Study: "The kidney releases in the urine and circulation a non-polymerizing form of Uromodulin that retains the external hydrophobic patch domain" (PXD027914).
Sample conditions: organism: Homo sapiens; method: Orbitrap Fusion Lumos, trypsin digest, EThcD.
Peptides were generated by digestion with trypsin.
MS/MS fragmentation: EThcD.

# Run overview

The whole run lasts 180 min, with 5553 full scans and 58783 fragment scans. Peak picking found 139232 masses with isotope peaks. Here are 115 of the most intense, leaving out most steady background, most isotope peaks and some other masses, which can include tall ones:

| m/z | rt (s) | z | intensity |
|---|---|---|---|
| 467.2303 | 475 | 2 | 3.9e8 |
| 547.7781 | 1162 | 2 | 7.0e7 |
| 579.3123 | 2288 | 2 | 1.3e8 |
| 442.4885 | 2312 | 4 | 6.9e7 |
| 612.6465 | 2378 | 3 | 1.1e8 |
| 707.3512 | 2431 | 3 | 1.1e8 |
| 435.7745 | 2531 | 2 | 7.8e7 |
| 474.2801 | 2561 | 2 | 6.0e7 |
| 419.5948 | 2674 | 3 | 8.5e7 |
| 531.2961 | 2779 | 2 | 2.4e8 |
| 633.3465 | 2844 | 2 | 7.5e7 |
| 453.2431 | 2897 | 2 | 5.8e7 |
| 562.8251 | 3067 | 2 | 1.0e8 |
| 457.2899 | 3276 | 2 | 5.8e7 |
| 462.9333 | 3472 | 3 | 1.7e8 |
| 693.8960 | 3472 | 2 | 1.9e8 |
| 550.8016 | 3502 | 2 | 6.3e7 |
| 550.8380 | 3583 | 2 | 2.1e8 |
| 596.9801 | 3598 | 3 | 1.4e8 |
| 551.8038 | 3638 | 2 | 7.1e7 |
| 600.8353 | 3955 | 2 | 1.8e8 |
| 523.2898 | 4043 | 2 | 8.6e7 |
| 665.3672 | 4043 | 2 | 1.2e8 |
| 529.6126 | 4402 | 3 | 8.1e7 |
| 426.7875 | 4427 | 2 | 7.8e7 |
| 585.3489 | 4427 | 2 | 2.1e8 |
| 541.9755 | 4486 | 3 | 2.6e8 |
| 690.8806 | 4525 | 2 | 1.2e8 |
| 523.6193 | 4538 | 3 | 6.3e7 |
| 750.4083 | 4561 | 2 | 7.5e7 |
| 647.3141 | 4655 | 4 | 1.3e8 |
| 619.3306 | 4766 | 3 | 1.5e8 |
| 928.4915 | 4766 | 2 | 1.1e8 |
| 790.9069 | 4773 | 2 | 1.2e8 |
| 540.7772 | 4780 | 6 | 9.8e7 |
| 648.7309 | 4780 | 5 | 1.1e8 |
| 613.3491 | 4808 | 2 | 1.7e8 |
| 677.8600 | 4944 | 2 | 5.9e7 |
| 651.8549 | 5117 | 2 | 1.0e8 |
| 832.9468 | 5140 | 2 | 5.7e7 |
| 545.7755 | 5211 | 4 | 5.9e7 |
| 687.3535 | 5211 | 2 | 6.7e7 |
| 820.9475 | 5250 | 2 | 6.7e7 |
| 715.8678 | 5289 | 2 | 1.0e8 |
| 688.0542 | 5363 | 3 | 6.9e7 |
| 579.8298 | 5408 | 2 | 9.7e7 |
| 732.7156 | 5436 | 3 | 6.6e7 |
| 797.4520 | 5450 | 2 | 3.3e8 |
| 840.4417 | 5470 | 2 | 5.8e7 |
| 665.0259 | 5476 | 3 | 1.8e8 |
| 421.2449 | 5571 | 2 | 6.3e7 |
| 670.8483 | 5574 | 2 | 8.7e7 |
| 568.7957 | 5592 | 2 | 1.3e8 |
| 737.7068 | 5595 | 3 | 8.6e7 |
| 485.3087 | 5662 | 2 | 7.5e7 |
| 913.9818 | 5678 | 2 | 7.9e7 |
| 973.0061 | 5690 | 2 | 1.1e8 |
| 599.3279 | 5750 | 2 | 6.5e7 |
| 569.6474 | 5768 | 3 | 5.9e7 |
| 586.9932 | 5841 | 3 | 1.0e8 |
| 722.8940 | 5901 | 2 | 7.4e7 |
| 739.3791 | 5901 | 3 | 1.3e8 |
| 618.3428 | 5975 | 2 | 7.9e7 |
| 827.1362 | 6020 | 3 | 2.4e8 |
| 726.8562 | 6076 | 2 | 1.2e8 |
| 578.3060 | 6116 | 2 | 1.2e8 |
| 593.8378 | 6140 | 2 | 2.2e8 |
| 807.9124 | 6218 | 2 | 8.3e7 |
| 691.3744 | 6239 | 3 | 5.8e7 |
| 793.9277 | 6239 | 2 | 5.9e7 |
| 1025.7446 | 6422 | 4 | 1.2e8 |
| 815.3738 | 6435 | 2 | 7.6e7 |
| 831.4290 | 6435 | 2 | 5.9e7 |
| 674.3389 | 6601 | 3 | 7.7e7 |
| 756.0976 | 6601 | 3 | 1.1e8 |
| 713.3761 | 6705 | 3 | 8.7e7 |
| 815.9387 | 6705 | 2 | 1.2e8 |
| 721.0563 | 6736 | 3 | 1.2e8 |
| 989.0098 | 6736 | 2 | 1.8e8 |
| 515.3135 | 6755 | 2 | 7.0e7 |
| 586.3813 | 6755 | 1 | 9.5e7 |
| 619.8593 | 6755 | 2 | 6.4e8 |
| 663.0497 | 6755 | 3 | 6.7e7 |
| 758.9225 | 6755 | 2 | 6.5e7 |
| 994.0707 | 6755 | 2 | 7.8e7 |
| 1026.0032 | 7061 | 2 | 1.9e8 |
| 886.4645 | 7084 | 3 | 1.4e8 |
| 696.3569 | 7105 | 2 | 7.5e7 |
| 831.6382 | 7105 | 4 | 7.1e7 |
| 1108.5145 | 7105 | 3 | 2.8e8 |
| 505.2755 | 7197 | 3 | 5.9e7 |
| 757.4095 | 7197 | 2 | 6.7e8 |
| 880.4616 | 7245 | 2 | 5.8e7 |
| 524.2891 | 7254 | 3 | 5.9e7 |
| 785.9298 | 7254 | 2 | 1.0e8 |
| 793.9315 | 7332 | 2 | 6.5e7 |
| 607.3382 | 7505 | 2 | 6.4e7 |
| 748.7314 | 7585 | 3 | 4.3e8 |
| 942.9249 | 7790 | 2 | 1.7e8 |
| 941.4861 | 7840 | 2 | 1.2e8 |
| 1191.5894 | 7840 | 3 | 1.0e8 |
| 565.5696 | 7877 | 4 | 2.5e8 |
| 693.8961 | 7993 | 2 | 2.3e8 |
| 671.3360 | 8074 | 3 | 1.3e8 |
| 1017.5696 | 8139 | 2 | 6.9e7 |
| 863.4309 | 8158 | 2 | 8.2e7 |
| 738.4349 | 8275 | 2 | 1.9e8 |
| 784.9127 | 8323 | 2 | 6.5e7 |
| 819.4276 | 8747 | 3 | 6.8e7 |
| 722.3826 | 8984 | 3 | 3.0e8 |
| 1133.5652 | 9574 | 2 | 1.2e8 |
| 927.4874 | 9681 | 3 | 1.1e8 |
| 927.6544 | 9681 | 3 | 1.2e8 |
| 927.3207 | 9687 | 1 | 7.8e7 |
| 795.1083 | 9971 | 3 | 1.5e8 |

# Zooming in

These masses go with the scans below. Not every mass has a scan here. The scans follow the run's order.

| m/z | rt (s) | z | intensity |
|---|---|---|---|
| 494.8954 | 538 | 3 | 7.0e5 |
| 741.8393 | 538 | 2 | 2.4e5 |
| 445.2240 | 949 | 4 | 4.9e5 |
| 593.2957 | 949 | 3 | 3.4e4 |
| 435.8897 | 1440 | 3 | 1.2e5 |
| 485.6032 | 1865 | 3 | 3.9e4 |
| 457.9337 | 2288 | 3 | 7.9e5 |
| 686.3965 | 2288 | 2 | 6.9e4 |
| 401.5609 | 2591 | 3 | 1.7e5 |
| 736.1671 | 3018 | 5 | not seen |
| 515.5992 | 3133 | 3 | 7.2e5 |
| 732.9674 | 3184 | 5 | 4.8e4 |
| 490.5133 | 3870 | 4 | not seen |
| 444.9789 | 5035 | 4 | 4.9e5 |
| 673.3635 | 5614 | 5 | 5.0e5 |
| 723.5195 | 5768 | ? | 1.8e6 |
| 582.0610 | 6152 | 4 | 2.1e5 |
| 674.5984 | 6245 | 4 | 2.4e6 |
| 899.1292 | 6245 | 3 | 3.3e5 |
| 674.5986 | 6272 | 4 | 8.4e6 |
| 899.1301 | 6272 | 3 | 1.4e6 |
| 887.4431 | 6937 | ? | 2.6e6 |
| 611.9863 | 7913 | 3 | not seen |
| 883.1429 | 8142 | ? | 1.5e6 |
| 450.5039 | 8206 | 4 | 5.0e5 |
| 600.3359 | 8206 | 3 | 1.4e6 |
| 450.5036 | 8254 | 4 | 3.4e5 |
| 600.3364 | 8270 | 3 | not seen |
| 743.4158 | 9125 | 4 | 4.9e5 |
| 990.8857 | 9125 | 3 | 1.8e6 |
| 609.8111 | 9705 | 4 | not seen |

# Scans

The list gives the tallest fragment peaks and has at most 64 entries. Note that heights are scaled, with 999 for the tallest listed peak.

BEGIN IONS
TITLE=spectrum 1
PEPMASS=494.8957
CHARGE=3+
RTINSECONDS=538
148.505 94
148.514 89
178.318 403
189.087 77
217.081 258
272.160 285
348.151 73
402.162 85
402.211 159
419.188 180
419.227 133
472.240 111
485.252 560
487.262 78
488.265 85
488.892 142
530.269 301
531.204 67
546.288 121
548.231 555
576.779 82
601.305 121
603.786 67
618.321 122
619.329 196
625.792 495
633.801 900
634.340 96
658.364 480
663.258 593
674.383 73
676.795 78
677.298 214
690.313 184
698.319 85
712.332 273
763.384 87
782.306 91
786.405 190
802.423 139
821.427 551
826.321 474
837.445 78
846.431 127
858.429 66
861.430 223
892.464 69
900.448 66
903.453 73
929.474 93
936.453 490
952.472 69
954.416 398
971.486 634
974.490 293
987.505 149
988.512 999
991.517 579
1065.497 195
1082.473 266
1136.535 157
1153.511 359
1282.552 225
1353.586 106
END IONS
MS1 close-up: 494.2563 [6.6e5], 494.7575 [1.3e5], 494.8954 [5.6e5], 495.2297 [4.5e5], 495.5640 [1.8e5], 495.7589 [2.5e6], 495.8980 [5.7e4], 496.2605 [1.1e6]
Assignments: 546.288 y5 | 674.383 y6 | 837.445 y7 | 419.227 y7²⁺ | 952.472 y8 | 576.779 y10²⁺ | 633.801 y11²⁺ | 698.319 y12²⁺ | 402.211 z4 | 530.269 z5 | 658.364 z6 | 821.427 z7 | 936.453 z8 | 1065.497 z9 | 1136.535 z10 | 625.792 z11²⁺ | 690.313 z12²⁺ | 217.081 b2 | 402.162 b4 | 531.204 b5 | 348.151 c3 | 419.188 c4 | 548.231 c5 | 663.258 c6 | 826.321 c7 | 954.416 c8 | 1082.473 c9 | 1153.511 c10 | 1282.552 c11 | 1353.586 c12 | 677.298 c12²⁺ | 189.087 a2 | 488.892 precursor-H2O³⁺
Sequences that fit:
1. SENAEDYKQAEAK: 0.99

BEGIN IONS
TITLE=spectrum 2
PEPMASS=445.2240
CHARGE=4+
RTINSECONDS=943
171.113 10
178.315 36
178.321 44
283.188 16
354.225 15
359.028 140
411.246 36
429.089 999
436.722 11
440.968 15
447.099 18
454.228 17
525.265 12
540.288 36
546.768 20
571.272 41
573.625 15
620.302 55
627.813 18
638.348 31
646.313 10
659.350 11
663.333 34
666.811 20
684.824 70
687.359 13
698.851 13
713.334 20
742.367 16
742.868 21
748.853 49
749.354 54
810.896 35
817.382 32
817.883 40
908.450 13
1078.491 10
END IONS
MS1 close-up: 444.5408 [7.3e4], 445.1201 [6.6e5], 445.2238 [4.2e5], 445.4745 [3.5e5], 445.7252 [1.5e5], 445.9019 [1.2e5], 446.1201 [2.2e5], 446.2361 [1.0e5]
Assignments: 454.228 z4 | 525.265 z5 | 638.348 z6 | 546.768 z11²⁺ | 620.302 z12²⁺ | 684.824 z13²⁺ | 713.334 z14²⁺ | 748.853 z15²⁺ | 817.382 z16²⁺ | 283.188 c2 | 354.225 c3 | 411.246 c4 | 540.288 c5 | 687.359 c6 | 436.722 c8²⁺ | 571.272 c11²⁺ | 627.813 c12²⁺ | 663.333 c13²⁺ | 698.851 c14²⁺ | 742.367 c15²⁺ | 810.896 c16²⁺ | 440.968 precursor-NH3⁴⁺ | 742.868 c15²⁺ M+1 | 749.354 z15²⁺ M+1 | 817.883 z16²⁺ M+1
Sequences that fit:
1. KHAGEFNAGPDIAASHR: 0.99

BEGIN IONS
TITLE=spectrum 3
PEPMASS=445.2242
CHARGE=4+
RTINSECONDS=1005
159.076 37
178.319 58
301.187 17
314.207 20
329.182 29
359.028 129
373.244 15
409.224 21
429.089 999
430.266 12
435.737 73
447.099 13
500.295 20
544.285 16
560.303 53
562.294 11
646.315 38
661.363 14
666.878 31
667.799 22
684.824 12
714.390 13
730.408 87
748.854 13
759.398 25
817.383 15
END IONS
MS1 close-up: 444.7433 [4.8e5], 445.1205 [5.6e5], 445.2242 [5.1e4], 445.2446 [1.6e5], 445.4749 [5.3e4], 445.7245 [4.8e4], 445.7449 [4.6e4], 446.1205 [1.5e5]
The same precursor as scan 2. Recurring here: scan 2's z13²⁺, z15²⁺ and z16²⁺.
Assignments: 684.824 z13²⁺ | 748.854 z15²⁺ | 817.383 z16²⁺ | 646.315 b13-NH3²⁺
Sequences that fit:
1. KHAGEFNAGPDIAASHR: 0.60

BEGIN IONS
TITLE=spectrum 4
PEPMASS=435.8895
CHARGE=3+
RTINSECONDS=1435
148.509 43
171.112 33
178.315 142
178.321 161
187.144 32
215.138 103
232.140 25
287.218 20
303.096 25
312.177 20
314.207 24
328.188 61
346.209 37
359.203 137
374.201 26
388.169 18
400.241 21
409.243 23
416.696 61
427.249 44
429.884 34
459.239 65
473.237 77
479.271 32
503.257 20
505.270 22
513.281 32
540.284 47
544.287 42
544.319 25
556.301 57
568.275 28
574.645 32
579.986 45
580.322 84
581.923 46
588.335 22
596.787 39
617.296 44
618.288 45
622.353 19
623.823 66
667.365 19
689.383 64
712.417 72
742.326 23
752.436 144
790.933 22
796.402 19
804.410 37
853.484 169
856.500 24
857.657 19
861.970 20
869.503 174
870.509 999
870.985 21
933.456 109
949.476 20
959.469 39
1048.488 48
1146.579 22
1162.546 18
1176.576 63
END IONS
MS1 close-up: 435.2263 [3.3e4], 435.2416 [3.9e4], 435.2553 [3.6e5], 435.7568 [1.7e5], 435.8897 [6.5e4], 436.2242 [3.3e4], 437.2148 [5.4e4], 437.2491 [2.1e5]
Assignments: 949.476 y8 | 568.275 y10²⁺ | 596.787 y11²⁺ | 503.257 z4 | 618.288 z5 | 171.112 b2 | 374.201 c4 | 588.335 c6 | 689.383 c7 | 804.410 c8 | 933.456 c9 | 1048.488 c10 | 1176.576 c11 | 429.884 precursor-H2O³⁺
Sequences that fit:
1. IGADTITDEDKK: 0.90

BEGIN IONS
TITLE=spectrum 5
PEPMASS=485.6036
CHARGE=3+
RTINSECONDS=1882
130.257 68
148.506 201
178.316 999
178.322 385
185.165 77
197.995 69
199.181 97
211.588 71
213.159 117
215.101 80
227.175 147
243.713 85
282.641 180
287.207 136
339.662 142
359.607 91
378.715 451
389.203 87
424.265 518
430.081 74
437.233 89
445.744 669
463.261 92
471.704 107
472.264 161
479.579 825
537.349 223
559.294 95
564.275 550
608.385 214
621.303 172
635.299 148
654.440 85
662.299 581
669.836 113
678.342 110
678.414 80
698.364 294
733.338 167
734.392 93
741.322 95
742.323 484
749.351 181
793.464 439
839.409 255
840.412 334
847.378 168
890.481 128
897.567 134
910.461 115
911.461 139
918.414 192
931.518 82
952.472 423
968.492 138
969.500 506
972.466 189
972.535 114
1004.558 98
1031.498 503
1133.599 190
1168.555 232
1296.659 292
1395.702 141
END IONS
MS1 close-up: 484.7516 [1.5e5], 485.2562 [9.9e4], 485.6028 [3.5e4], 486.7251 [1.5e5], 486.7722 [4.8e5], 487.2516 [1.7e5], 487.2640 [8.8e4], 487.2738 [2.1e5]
Assignments: -
Sequences that fit: no confident match

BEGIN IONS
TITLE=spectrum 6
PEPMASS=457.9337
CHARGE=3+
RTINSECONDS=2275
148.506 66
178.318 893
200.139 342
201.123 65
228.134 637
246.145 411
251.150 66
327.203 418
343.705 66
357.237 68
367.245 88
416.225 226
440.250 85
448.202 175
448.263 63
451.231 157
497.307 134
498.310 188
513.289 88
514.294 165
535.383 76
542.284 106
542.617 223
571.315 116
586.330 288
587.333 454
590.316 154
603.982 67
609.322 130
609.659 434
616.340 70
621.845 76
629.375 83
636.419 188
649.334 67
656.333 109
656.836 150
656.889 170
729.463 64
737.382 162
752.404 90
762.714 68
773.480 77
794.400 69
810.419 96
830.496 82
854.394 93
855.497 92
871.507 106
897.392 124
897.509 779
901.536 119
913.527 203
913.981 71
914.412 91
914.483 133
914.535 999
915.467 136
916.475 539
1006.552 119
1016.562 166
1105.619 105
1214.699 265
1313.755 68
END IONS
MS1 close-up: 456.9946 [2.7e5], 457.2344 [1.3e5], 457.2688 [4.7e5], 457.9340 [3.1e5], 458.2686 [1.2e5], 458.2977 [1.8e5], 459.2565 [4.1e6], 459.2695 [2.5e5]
Assignments: 616.340 y6 | 810.419 y8 | 357.237 z3 | 737.382 z7 | 794.400 z8 | 1006.552 z10 | 1105.619 z11 | 621.845 z12²⁺ | 251.150 b2 | 367.245 c3 | 636.419 c6 | 773.480 c7 | 830.496 c8 | 901.536 c9 | 1016.562 c10 | 1214.699 c12
Sequences that fit:
1. IHVVIGHGADVVR: 0.99

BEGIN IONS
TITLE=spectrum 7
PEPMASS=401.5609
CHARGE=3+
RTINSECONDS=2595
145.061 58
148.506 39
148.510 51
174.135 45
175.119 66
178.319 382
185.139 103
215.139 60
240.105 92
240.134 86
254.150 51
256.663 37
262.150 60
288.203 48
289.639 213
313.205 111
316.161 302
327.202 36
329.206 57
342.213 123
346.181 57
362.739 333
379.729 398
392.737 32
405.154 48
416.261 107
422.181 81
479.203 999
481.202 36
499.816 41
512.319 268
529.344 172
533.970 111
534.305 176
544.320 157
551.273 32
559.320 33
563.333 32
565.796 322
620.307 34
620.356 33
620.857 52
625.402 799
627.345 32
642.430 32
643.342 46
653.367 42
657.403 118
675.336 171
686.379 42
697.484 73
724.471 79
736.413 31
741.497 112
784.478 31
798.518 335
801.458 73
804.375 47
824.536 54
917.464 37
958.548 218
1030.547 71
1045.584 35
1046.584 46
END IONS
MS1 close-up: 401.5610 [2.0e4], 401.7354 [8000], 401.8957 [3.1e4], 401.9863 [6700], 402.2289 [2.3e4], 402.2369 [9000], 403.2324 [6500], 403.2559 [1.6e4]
Assignments: 175.119 y1 | 262.150 y2 | 422.181 y3 | 479.203 y4 | 240.105 y4²⁺ | 289.639 y5²⁺ | 346.181 y6²⁺ | 675.336 z6 | 804.375 z7 | 917.464 z8 | 1030.547 z9 | 512.319 b4 | 256.663 b4²⁺ | 625.402 b5 | 313.205 b5²⁺ | 724.471 b6 | 362.739 b6²⁺ | 174.135 c1 | 529.344 c4 | 642.430 c5 | 741.497 c6 | 798.518 c7 | 958.548 c8 | 1045.584 c9 | 405.154 y3-NH3 | 1046.584 c9 M+1
Sequences that fit:
1. RLIELVGC(+57.02)SR: 0.99

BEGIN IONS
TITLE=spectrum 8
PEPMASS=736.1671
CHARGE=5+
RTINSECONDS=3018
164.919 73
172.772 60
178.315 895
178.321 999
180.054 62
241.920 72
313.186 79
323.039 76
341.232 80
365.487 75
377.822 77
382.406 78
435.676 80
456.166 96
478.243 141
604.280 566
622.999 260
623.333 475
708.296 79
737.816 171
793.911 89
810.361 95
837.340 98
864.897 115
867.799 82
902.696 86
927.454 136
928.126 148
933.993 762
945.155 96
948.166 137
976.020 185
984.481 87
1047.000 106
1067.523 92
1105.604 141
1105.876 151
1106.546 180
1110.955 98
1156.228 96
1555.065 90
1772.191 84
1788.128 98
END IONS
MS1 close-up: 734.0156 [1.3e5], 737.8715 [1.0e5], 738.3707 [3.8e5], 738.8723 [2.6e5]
Assignments: 933.993 y17²⁺ | 622.999 y17³⁺ | 1067.523 z30³⁺ | 604.280 b17³⁺ | 478.243 c4 | 708.296 c6 | 837.340 c7 | 864.897 c16²⁺ | 1047.000 c20²⁺ | 984.481 c28³⁺ | 623.333 y17³⁺ M+1
Sequences that fit:
1. KAM(+15.99)NDDEKPAEPSANPVPPAQPVHPQATQPITER: 0.60

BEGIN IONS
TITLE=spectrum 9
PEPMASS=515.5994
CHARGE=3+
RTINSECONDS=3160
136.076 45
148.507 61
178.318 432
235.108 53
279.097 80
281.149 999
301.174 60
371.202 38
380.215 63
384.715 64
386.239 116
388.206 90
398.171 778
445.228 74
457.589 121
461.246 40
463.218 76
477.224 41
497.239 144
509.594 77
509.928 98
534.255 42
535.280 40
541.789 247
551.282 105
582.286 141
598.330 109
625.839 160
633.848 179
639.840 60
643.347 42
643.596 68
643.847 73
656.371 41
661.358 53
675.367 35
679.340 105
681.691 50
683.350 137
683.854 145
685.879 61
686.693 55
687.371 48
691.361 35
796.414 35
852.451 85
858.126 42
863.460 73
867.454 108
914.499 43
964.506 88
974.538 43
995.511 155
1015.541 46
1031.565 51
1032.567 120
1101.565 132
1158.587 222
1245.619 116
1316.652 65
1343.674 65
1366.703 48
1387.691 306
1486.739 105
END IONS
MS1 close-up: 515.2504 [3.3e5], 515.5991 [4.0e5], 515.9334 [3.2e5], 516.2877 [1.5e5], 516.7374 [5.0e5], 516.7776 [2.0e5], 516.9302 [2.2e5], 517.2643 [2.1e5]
Assignments: 461.246 y5 | 541.789 y11²⁺ | 598.330 y12²⁺ | 633.848 y13²⁺ | 691.361 y14²⁺ | 301.174 z3 | 388.206 z4 | 445.228 z5 | 582.286 z6 | 796.414 z8 | 867.454 z9 | 995.511 z10 | 625.839 z13²⁺ | 683.350 z14²⁺ | 279.097 b2 | 463.218 b4 | 534.255 b5 | 551.282 c5 | 679.340 c6 | 863.460 c8 | 964.506 c9 | 1101.565 c10 | 1158.587 c11 | 1245.619 c12 | 1316.652 c13 | 1387.691 c14 | 1366.703 z14+H | 509.594 precursor-H2O³⁺ | 136.076 immonium Y | 509.928 precursor-H2O³⁺ M+1 | 683.854 z14²⁺ M+1
Sequences that fit:
1. YDAIAQAITHGSAAR: 0.99

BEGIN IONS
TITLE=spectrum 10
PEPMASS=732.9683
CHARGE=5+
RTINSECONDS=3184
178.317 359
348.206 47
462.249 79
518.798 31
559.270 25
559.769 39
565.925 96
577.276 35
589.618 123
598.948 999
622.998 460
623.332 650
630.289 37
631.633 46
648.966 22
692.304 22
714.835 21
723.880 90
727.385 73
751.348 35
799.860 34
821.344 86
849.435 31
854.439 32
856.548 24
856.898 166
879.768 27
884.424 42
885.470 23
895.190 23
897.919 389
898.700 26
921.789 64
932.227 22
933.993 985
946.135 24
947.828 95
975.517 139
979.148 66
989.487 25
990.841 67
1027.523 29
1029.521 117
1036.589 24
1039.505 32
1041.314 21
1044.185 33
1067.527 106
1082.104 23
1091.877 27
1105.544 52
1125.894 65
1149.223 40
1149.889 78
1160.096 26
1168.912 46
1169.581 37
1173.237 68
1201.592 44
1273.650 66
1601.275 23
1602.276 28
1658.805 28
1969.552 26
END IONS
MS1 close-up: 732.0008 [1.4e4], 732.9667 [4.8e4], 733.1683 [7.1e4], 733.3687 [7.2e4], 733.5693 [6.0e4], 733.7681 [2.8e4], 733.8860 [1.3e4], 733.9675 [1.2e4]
Assignments: 885.470 y16²⁺ | 933.993 y17²⁺ | 622.998 y17³⁺ | 854.439 y24³⁺ | 727.385 z6 | 1027.523 z9 | 975.517 z18²⁺ | 1160.096 z22²⁺ | 947.828 z27³⁺ | 990.841 z28³⁺ | 1067.527 z30³⁺ | 1105.544 z31³⁺ | 1149.223 z32³⁺ | 799.860 b15²⁺ | 565.925 b16³⁺ | 897.919 b17²⁺ | 598.948 b17³⁺ | 348.206 c3 | 462.249 c4 | 577.276 c5 | 692.304 c6 | 821.344 c7 | 559.270 c10²⁺ | 751.348 c14²⁺ | 856.898 c16²⁺ | 921.789 c26³⁺ | 979.148 c28³⁺ | 1091.877 c31³⁺ | 623.332 y17³⁺ M+1
Sequences that fit:
1. KAMNDDEKPAEPSANPVPPAQPVHPQATQPITER: 0.99

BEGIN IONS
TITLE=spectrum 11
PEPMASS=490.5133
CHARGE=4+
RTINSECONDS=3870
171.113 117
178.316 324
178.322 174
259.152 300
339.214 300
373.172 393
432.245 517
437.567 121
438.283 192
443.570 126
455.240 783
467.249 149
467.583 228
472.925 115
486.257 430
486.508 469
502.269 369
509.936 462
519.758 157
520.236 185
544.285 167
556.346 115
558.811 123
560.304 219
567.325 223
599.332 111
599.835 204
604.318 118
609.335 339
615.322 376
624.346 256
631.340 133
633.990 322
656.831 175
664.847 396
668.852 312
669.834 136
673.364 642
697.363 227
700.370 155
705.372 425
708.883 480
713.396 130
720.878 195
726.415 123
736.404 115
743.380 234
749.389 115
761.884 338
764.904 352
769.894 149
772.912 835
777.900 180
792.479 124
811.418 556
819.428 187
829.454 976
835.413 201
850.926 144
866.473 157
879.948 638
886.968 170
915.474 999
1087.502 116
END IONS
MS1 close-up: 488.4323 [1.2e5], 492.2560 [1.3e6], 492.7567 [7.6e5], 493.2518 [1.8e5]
Assignments: 432.245 y4 | 560.304 y5 | 631.340 y6 | 705.372 y13²⁺ | 769.894 y14²⁺ | 819.428 y15²⁺ | 544.285 z5 | 615.322 z6 | 743.380 z7 | 668.852 z12²⁺ | 697.363 z13²⁺ | 761.884 z14²⁺ | 811.418 z15²⁺ | 879.948 z16²⁺ | 664.847 b12²⁺ | 443.570 b12³⁺ | 700.370 b13²⁺ | 467.249 b13³⁺ | 509.936 b14³⁺ | 339.214 c3 | 438.283 c4 | 567.325 c5 | 624.346 c6 | 866.473 c8 | 502.269 c9²⁺ | 558.811 c10²⁺ | 609.335 c11²⁺ | 673.364 c12²⁺ | 708.883 c13²⁺ | 472.925 c13³⁺ | 772.912 c14²⁺ | 829.454 c15²⁺ | 886.968 c16²⁺ | 915.474 c17²⁺ | 486.257 precursor-NH3⁴⁺ | 171.113 GL internal | 467.583 b13³⁺ M+1 | 486.508 precursor-NH3⁴⁺ M+1
Sequences that fit:
1. LAHVEGLEHLTQAQLDGK: 0.99

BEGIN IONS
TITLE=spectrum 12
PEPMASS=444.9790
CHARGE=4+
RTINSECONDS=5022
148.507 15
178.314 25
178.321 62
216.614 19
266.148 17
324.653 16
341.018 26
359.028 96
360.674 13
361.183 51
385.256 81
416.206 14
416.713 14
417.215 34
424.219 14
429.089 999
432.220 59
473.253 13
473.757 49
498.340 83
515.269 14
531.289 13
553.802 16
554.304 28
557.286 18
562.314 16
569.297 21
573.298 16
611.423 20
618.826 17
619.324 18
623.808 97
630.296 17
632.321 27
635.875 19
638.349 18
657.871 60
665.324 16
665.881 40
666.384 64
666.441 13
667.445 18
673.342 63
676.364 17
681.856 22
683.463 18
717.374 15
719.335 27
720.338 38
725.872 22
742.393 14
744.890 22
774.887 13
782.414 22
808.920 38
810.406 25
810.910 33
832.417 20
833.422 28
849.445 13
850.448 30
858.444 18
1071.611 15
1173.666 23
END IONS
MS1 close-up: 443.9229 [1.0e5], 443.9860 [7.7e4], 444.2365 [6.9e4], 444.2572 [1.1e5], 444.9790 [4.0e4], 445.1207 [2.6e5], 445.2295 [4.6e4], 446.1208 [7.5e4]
Assignments: 361.183 y3 | 432.220 y4 | 216.614 y4²⁺ | 531.289 y5 | 266.148 y5²⁺ | 416.206 z4 | 515.269 z5 | 630.296 z6 | 623.808 b10²⁺ | 673.342 b11²⁺ | 424.219 c3 | 632.321 c10²⁺ | 681.856 c11²⁺ | 717.374 c12²⁺ | 774.887 c13²⁺ | 810.406 c14²⁺ | 557.286 b9-H2O²⁺ | 810.910 c14²⁺ M+1
Sequences that fit:
1. YDKLHLFDVDVADAR: 0.99
Another precursor seems to contribute: DKEFQAILPLR, 3+, precursor 443.92. Ions: 385.256 y3 | 498.340 y4 | 611.423 y5 | 719.335 b6 | 832.417 b7

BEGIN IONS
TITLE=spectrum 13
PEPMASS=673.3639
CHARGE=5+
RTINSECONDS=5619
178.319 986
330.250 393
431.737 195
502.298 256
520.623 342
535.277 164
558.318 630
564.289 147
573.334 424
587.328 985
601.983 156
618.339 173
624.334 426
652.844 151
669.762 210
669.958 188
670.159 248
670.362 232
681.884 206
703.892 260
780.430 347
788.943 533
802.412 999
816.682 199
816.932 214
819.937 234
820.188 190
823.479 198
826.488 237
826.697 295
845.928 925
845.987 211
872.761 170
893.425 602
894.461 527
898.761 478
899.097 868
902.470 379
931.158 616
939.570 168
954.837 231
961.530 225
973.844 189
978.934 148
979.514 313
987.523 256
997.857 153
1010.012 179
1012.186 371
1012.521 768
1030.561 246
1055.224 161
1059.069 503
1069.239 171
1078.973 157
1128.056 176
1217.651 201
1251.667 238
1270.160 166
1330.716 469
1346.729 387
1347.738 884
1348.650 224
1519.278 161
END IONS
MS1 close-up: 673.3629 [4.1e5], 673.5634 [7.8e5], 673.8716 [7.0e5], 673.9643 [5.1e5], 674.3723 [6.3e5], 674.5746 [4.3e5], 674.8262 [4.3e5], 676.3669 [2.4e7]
Assignments: 802.412 y16²⁺ | 535.277 y16³⁺ | 845.928 y17²⁺ | 564.289 y17³⁺ | 902.470 y18²⁺ | 601.983 y18³⁺ | 987.523 y20²⁺ | 431.737 z8²⁺ | 624.334 z12²⁺ | 652.844 z13²⁺ | 894.461 z18²⁺ | 979.514 z20²⁺ | 931.158 z28³⁺ | 954.837 z29³⁺ | 973.844 z30³⁺ | 1012.186 z31³⁺ | 618.339 b12²⁺ | 780.430 b16²⁺ | 520.623 b16³⁺ | 558.318 b17³⁺ | 587.328 b18³⁺ | 330.250 c3 | 502.298 c5 | 573.334 c6 | 826.488 c8 | 939.570 c9 | 703.892 c14²⁺ | 788.943 c16²⁺ | 1030.561 c21²⁺ | 1059.069 c22²⁺ | 1251.667 c26²⁺ | 961.530 c30³⁺ | 1069.239 c33³⁺ | 669.762 precursor-H2O⁵⁺ | 669.958 precursor-NH3⁵⁺ | 670.159 precursor-NH3⁵⁺ M+1 | 670.362 precursor-NH3⁵⁺ M+2 | 1012.521 z31³⁺ M+1
Sequences that fit:
1. ALKDGARPLDPTPGAVLSPADGAVSQLGPIEHGR: 0.90

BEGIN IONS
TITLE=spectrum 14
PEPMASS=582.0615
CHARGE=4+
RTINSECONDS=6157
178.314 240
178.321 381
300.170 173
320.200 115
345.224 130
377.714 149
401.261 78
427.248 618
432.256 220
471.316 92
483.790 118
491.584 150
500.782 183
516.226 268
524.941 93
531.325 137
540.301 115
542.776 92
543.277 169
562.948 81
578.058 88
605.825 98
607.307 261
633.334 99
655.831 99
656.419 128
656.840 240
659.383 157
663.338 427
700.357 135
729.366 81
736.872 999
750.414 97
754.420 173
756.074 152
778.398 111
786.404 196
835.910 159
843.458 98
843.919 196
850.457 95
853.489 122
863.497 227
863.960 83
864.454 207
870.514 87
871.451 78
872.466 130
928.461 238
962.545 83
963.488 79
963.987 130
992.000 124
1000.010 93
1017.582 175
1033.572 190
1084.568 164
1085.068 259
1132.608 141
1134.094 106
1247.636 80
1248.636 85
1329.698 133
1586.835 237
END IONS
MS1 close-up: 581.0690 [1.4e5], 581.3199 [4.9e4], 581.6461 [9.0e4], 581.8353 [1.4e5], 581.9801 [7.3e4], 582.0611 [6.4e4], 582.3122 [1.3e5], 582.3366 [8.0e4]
Assignments: 483.790 y9²⁺ | 605.825 y11²⁺ | 663.338 y12²⁺ | 736.872 y13²⁺ | 491.584 y13³⁺ | 786.404 y14²⁺ | 843.919 y15²⁺ | 562.948 y15³⁺ | 1000.010 y19²⁺ | 1085.068 y21²⁺ | 471.316 z4 | 540.301 z10²⁺ | 778.398 z14²⁺ | 835.910 z15²⁺ | 963.488 z18²⁺ | 992.000 z19²⁺ | 320.200 b7²⁺ | 754.420 b8 | 377.714 b8²⁺ | 853.489 b9 | 427.248 b9²⁺ | 500.782 b10²⁺ | 401.261 c4 | 656.419 c7 | 870.514 c9 | 1017.582 c10 | 1132.608 c11 | 1247.636 c12 | 928.461 c18²⁺ | 963.987 c19²⁺ | 1084.568 c21²⁺ | 1248.636 c12 M+1
Sequences that fit:
1. RIGGAALDVFDDEPAVPDALKR: 0.99
Another precursor seems to contribute: ALLAGNDNMALGAVSAVR, 3+, precursor 581.64. Ions: 345.224 y3 | 432.256 y4 | 531.325 y5 | 659.383 y7

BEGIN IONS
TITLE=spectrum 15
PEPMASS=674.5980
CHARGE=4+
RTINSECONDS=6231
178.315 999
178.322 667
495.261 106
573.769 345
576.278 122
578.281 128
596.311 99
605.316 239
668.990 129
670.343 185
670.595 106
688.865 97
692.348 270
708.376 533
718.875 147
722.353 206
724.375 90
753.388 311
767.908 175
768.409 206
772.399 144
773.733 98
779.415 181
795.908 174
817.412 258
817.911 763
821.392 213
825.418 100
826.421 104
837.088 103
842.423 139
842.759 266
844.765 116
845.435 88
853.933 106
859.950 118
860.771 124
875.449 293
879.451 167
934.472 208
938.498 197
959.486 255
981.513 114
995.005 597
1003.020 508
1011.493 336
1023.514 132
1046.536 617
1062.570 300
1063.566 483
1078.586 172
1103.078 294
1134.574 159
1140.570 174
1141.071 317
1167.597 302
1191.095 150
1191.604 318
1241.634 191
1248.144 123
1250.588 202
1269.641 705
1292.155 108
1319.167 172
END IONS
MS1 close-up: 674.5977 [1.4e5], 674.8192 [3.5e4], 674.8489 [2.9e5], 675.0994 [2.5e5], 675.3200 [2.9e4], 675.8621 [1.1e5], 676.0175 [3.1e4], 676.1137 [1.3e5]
Assignments: 1078.586 y9 | 767.908 y13²⁺ | 825.418 y14²⁺ | 853.933 y15²⁺ | 1003.020 y18²⁺ | 842.423 y23³⁺ | 605.316 z5 | 692.348 z6 | 821.392 z7 | 934.472 z8 | 1062.570 z9 | 1191.604 z10 | 596.311 z10²⁺ | 817.412 z14²⁺ | 959.486 z17²⁺ | 995.005 z18²⁺ | 1023.514 z19²⁺ | 1140.570 z21²⁺ | 1191.095 z22²⁺ | 837.088 z23³⁺ | 860.771 z24³⁺ | 495.261 b10²⁺ | 1046.536 b11 | 779.415 c8 | 1063.566 c11 | 688.865 c14²⁺ | 753.388 c15²⁺ | 817.911 c16²⁺ | 938.498 c18²⁺ | 1103.078 c21²⁺ | 1167.597 c22²⁺ | 1269.641 c24²⁺ | 670.343 precursor-NH3⁴⁺ | 670.595 precursor-NH3⁴⁺ M+1 | 768.409 y13²⁺ M+1 | 842.759 y23³⁺ M+1 | 1141.071 z21²⁺ M+1
Sequences that fit:
1. VAQTHPGAQVGDVVEEKIESIEFGR: 0.99

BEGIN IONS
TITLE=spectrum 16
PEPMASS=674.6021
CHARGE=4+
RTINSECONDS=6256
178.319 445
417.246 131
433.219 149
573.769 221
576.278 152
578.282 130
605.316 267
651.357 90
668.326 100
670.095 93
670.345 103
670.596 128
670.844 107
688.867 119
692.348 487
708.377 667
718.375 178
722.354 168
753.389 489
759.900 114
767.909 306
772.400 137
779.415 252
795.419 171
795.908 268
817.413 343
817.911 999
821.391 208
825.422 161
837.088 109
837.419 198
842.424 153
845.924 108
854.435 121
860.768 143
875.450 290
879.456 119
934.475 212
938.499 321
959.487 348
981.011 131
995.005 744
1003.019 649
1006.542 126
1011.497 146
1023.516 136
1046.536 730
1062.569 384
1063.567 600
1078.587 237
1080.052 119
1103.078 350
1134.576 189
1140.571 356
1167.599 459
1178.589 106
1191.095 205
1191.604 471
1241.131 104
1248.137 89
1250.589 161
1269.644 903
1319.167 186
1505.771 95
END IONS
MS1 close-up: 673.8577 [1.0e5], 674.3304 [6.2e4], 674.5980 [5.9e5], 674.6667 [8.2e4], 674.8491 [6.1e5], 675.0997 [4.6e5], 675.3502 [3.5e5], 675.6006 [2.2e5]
Same precursor as scan 15 and at about the same time. The peaks in common include scan 15's z14²⁺, z17²⁺, z18²⁺, z19²⁺, z21²⁺, z22²⁺, z23³⁺ and z24³⁺.
Assignments: 1078.587 y9 | 718.375 y12²⁺ | 767.909 y13²⁺ | 825.422 y14²⁺ | 1003.019 y18²⁺ | 1080.052 y20²⁺ | 842.424 y23³⁺ | 605.316 z5 | 692.348 z6 | 821.391 z7 | 934.475 z8 | 1062.569 z9 | 1191.604 z10 | 759.900 z13²⁺ | 817.413 z14²⁺ | 845.924 z15²⁺ | 959.487 z17²⁺ | 995.005 z18²⁺ | 1023.516 z19²⁺ | 1140.571 z21²⁺ | 1191.095 z22²⁺ | 837.088 z23³⁺ | 860.768 z24³⁺ | 1046.536 b11 | 417.246 c4 | 651.357 c6 | 779.415 c8 | 1006.542 c10 | 1063.567 c11 | 1178.589 c12 | 688.867 c14²⁺ | 1505.771 c15 | 753.389 c15²⁺ | 817.911 c16²⁺ | 938.499 c18²⁺ | 1103.078 c21²⁺ | 1167.599 c22²⁺ | 1241.131 c23²⁺ | 1269.644 c24²⁺ | 670.095 precursor-H2O⁴⁺ | 670.345 precursor-NH3⁴⁺ | 670.596 precursor-NH3⁴⁺ M+1 | 670.844 precursor-NH3⁴⁺ M+2 | 837.419 z23³⁺ M+1
Sequences that fit:
1. VAQTHPGAQVGDVVEEKIESIEFGR: 0.90

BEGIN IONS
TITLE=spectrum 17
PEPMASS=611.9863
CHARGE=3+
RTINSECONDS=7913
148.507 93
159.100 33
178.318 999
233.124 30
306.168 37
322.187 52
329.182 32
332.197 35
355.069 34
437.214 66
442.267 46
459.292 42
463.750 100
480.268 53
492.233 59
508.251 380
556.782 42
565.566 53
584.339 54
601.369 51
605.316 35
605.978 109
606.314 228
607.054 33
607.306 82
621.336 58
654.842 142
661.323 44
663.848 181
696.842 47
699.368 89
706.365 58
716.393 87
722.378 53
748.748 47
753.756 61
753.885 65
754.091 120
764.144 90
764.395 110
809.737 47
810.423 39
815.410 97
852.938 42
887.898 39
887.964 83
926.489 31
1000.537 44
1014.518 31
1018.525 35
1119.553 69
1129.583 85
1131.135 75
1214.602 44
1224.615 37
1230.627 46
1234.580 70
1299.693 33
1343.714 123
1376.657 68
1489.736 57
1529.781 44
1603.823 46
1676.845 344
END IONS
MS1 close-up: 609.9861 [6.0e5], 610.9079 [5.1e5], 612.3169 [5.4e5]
Assignments: 322.187 y2 | 437.214 y3 | 508.251 y4 | 621.336 y5 | 722.378 y6 | 661.323 y12²⁺ | 696.842 y13²⁺ | 159.100 z1 | 306.168 z2 | 492.233 z4 | 605.316 z5 | 706.365 z6 | 1119.553 z10 | 1234.580 z11 | 1376.657 z13 | 1489.736 z14 | 329.182 b3 | 442.267 b4 | 584.339 b6 | 699.368 b7 | 926.489 b9 | 233.124 c2 | 459.292 c4 | 601.369 c6 | 716.393 c7 | 1000.537 c10 | 1129.583 c11 | 1230.627 c12 | 1343.714 c13 | 1529.781 c15 | 1676.845 c16 | 1603.823 z15+H | 605.978 precursor-H2O³⁺ | 606.314 precursor-H2O³⁺ M+1
Sequences that fit:
1. NTLLAADNIGETIADFR: 0.99

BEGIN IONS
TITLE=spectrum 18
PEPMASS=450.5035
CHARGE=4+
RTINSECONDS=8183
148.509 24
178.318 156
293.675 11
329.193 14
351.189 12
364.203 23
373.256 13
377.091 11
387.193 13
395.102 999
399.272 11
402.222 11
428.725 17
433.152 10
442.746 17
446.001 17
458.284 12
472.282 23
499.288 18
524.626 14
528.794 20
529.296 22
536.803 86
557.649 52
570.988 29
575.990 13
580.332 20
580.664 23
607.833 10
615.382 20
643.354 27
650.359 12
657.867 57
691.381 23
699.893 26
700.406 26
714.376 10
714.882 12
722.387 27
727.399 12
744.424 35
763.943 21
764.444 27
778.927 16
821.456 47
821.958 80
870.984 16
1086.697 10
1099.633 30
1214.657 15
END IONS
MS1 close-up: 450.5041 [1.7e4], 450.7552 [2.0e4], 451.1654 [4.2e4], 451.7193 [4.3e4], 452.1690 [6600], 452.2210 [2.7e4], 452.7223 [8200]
Assignments: 472.282 y8²⁺ | 536.803 y9²⁺ | 657.867 y11²⁺ | 722.387 y12²⁺ | 524.626 y13³⁺ | 557.649 y14³⁺ | 402.222 z3 | 293.675 z5²⁺ | 351.189 z6²⁺ | 528.794 z9²⁺ | 714.376 z12²⁺ | 575.990 z15³⁺ | 727.399 b7 | 364.203 b7²⁺ | 428.725 b8²⁺ | 691.381 b13²⁺ | 373.256 c4 | 615.382 c6 | 744.424 c7 | 1099.633 c10 | 1214.657 c11 | 607.833 c11²⁺ | 643.354 c12²⁺ | 699.893 c13²⁺ | 763.943 c14²⁺ | 821.456 c15²⁺ | 446.001 precursor-H2O⁴⁺ | 529.296 z9²⁺ M+1 | 714.882 z12²⁺ M+1 | 764.444 c14²⁺ M+1 | 821.958 c15²⁺ M+1
Sequences that fit:
1. GAVKELEELLDALKDR: 0.99

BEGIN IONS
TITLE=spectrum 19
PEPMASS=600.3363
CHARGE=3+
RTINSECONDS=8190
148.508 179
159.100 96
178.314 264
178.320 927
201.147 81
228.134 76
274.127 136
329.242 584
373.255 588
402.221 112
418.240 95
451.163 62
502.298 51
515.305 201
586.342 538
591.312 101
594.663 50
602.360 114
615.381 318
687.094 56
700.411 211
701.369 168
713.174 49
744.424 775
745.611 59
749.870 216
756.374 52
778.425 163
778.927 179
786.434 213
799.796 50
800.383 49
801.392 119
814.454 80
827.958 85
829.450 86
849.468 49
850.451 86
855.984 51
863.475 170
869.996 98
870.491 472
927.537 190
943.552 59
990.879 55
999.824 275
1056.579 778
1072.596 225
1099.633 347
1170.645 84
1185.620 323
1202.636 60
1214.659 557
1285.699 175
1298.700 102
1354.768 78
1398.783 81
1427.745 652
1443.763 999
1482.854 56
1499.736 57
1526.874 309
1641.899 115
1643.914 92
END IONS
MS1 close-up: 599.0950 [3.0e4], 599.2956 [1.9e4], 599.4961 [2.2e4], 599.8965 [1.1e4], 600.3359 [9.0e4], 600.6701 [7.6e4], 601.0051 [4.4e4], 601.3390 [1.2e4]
The same neutral mass as scan 18, at another charge and at about the same time. Shared peaks include scan 18's c4, c6, c7, c10, c11 and z3.
Assignments: 418.240 y3 | 602.360 y5 | 943.552 y8 | 1072.596 y9 | 1443.763 y12 | 786.434 y13²⁺ | 159.100 z1 | 274.127 z2 | 402.221 z3 | 515.305 z4 | 586.342 z5 | 701.369 z6 | 814.454 z7 | 927.537 z8 | 1056.579 z9 | 1185.620 z10 | 1298.700 z11 | 1427.745 z12 | 778.425 z13²⁺ | 827.958 z14²⁺ | 863.475 z15²⁺ | 228.134 b3 | 373.255 c4 | 502.298 c5 | 615.381 c6 | 744.424 c7 | 1099.633 c10 | 1214.659 c11 | 1285.699 c12 | 1398.783 c13 | 1526.874 c14 | 1641.899 c15 | 594.663 precursor-NH3³⁺ | 778.927 z13²⁺ M+1
Sequences that fit:
1. GAVKELEELLDALKDR: 0.99

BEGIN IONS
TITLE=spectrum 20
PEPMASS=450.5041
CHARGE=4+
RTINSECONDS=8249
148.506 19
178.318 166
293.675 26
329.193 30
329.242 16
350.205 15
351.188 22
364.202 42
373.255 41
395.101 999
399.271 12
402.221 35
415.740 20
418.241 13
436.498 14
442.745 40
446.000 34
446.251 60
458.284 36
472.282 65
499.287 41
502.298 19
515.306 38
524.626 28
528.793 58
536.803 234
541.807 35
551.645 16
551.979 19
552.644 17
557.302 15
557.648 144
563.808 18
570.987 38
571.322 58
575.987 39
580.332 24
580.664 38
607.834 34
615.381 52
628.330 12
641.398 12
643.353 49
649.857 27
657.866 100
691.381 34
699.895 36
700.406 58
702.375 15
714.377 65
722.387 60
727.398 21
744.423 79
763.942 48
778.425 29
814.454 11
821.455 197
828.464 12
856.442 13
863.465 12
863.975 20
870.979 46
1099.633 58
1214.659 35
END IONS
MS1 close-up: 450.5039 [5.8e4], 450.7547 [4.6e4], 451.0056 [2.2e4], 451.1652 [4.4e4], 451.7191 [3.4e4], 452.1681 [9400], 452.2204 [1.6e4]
The same neutral mass as scan 19, at another charge. Recurring here: that scan's c7, c10, c11, y3, z3, z4, z7 and z13²⁺.
Assignments: 418.241 y3 | 415.740 y7²⁺ | 472.282 y8²⁺ | 536.803 y9²⁺ | 657.866 y11²⁺ | 722.387 y12²⁺ | 524.626 y13³⁺ | 557.648 y14³⁺ | 402.221 z3 | 515.306 z4 | 293.675 z5²⁺ | 351.188 z6²⁺ | 814.454 z7 | 528.793 z9²⁺ | 649.857 z11²⁺ | 714.377 z12²⁺ | 778.425 z13²⁺ | 575.987 z15³⁺ | 727.398 b7 | 364.202 b7²⁺ | 856.442 b8 | 541.807 b10²⁺ | 691.381 b13²⁺ | 373.255 c4 | 502.298 c5 | 615.381 c6 | 744.423 c7 | 1099.633 c10 | 1214.659 c11 | 607.834 c11²⁺ | 643.353 c12²⁺ | 699.895 c13²⁺ | 763.942 c14²⁺ | 821.455 c15²⁺ | 702.375 z6+H | 446.000 precursor-H2O⁴⁺ | 446.251 precursor-NH3⁴⁺
Sequences that fit:
1. GAVKELEELLDALKDR: 0.99

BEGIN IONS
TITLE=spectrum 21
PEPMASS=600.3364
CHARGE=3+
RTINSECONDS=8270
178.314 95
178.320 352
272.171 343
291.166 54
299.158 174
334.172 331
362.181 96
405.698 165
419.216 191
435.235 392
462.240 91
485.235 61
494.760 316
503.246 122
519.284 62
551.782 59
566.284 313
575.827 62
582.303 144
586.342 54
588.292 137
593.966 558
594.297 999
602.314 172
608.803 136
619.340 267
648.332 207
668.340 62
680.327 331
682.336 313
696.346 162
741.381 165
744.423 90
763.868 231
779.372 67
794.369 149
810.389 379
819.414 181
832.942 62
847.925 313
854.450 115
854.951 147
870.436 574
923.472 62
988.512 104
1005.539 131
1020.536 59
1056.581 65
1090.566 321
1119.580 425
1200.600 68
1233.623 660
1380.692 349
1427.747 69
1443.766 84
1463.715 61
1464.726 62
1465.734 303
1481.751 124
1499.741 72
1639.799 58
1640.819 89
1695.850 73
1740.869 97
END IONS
Same precursor as scan 19. Shared peaks include that scan's c7, y12, z5, z9 and z12.
Assignments: 1443.766 y12 | 586.342 z5 | 1056.581 z9 | 1427.747 z12 | 744.423 c7 | 291.166 b6-NH3²⁺
Sequences that fit:
1. GAVKELEELLDALKDR: 0.60

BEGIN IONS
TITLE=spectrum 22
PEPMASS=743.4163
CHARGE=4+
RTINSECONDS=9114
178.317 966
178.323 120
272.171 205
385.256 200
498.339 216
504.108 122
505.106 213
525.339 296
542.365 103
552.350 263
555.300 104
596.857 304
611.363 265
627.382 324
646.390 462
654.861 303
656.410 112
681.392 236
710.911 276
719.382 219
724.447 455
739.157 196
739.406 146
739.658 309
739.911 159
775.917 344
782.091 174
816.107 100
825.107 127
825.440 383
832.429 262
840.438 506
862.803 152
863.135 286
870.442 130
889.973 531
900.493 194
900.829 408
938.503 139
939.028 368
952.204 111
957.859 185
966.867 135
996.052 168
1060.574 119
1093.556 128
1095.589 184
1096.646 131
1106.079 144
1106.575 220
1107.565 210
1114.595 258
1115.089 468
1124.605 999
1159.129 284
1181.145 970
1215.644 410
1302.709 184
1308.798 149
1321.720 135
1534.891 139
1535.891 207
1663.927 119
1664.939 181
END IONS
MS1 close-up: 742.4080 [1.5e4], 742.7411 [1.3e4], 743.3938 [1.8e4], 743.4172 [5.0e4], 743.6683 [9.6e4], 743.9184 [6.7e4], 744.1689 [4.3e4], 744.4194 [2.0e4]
Assignments: 272.171 y2 | 385.256 y3 | 498.339 y4 | 627.382 y5 | 775.917 y13²⁺ | 840.438 y14²⁺ | 889.973 y15²⁺ | 816.107 y21³⁺ | 611.363 z5 | 724.447 z6 | 1095.589 z9 | 654.861 z11²⁺ | 719.382 z12²⁺ | 832.429 z14²⁺ | 938.503 z16²⁺ | 1215.644 z21²⁺ | 1321.720 z23²⁺ | 525.339 b5 | 542.365 c5 | 656.410 c6 | 1096.646 c10 | 1308.798 c12 | 1534.891 c14 | 1663.927 c15 | 939.028 c17²⁺ | 996.052 c18²⁺ | 1060.574 c19²⁺ | 1124.605 c20²⁺ | 1181.145 c21²⁺ | 739.157 precursor-NH3⁴⁺ | 739.406 precursor-NH3⁴⁺ M+1 | 739.658 precursor-NH3⁴⁺ M+2 | 739.911 precursor-NH3⁴⁺ M+3 | 1535.891 c14 M+1 | 1664.939 c15 M+1
Sequences that fit:
1. LAQLVNLAQQLVEPERGNEQLELIPR: 0.99

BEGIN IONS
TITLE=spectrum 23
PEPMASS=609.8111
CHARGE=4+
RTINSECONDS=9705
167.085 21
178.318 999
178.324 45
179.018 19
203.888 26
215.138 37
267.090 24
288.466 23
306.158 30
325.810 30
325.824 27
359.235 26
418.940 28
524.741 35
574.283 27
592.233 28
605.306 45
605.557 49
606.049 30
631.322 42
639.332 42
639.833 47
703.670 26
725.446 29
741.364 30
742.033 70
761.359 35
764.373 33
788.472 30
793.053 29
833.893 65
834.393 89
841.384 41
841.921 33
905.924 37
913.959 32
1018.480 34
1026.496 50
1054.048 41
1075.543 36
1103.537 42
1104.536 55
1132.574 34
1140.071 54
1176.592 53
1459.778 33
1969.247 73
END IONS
Assignments: 306.158 y2 | 639.332 y10²⁺ | 833.893 y13²⁺ | 905.924 y15²⁺ | 1026.496 y17²⁺ | 703.670 y18³⁺ | 741.364 y19³⁺ | 841.384 z6 | 631.322 z10²⁺ | 761.359 z12²⁺ | 1018.480 z17²⁺ | 1103.537 z19²⁺ | 215.138 b2 | 1176.592 c11 | 1459.778 c14 | 1140.071 c20²⁺ | 574.283 y9-NH3²⁺ | 605.306 precursor-H2O⁴⁺ | 605.557 precursor-NH3⁴⁺ | 639.833 y10²⁺ M+1 | 834.393 y13²⁺ M+1
Sequences that fit:
1. LTLGQLGSEMELGLHDWLHMR: 0.99

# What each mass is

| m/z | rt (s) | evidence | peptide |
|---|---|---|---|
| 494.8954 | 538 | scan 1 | SENAEDYKQAEAK |
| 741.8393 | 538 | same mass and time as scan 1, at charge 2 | SENAEDYKQAEAK |
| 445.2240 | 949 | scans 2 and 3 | KHAGEFNAGPDIAASHR |
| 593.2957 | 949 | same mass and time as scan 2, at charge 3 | KHAGEFNAGPDIAASHR |
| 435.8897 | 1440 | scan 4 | IGADTITDEDKK |
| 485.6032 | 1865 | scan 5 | not assigned |
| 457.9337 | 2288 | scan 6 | IHVVIGHGADVVR |
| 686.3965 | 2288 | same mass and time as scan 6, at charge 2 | IHVVIGHGADVVR |
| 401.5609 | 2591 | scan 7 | RLIELVGC(+57.02)SR |
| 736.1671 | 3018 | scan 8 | KAM(+15.99)NDDEKPAEPSANPVPPAQPVHPQATQPITER (uncertain) |
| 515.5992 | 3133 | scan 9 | YDAIAQAITHGSAAR |
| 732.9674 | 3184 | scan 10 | KAMNDDEKPAEPSANPVPPAQPVHPQATQPITER |
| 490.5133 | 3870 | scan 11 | LAHVEGLEHLTQAQLDGK |
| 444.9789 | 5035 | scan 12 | YDKLHLFDVDVADAR |
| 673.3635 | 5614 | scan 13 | ALKDGARPLDPTPGAVLSPADGAVSQLGPIEHGR |
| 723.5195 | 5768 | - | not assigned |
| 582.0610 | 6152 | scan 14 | RIGGAALDVFDDEPAVPDALKR |
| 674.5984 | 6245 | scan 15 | VAQTHPGAQVGDVVEEKIESIEFGR |
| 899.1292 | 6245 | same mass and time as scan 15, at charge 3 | VAQTHPGAQVGDVVEEKIESIEFGR |
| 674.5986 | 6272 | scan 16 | VAQTHPGAQVGDVVEEKIESIEFGR |
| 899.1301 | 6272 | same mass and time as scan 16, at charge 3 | VAQTHPGAQVGDVVEEKIESIEFGR |
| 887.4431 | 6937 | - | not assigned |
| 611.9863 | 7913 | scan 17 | NTLLAADNIGETIADFR |
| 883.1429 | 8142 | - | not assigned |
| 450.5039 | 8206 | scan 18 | GAVKELEELLDALKDR |
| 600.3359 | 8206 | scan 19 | GAVKELEELLDALKDR |
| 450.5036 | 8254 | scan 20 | GAVKELEELLDALKDR |
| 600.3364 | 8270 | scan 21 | GAVKELEELLDALKDR (uncertain) |
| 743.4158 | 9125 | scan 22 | LAQLVNLAQQLVEPERGNEQLELIPR |
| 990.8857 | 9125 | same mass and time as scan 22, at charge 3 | LAQLVNLAQQLVEPERGNEQLELIPR |
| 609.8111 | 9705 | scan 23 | LTLGQLGSEMELGLHDWLHMR |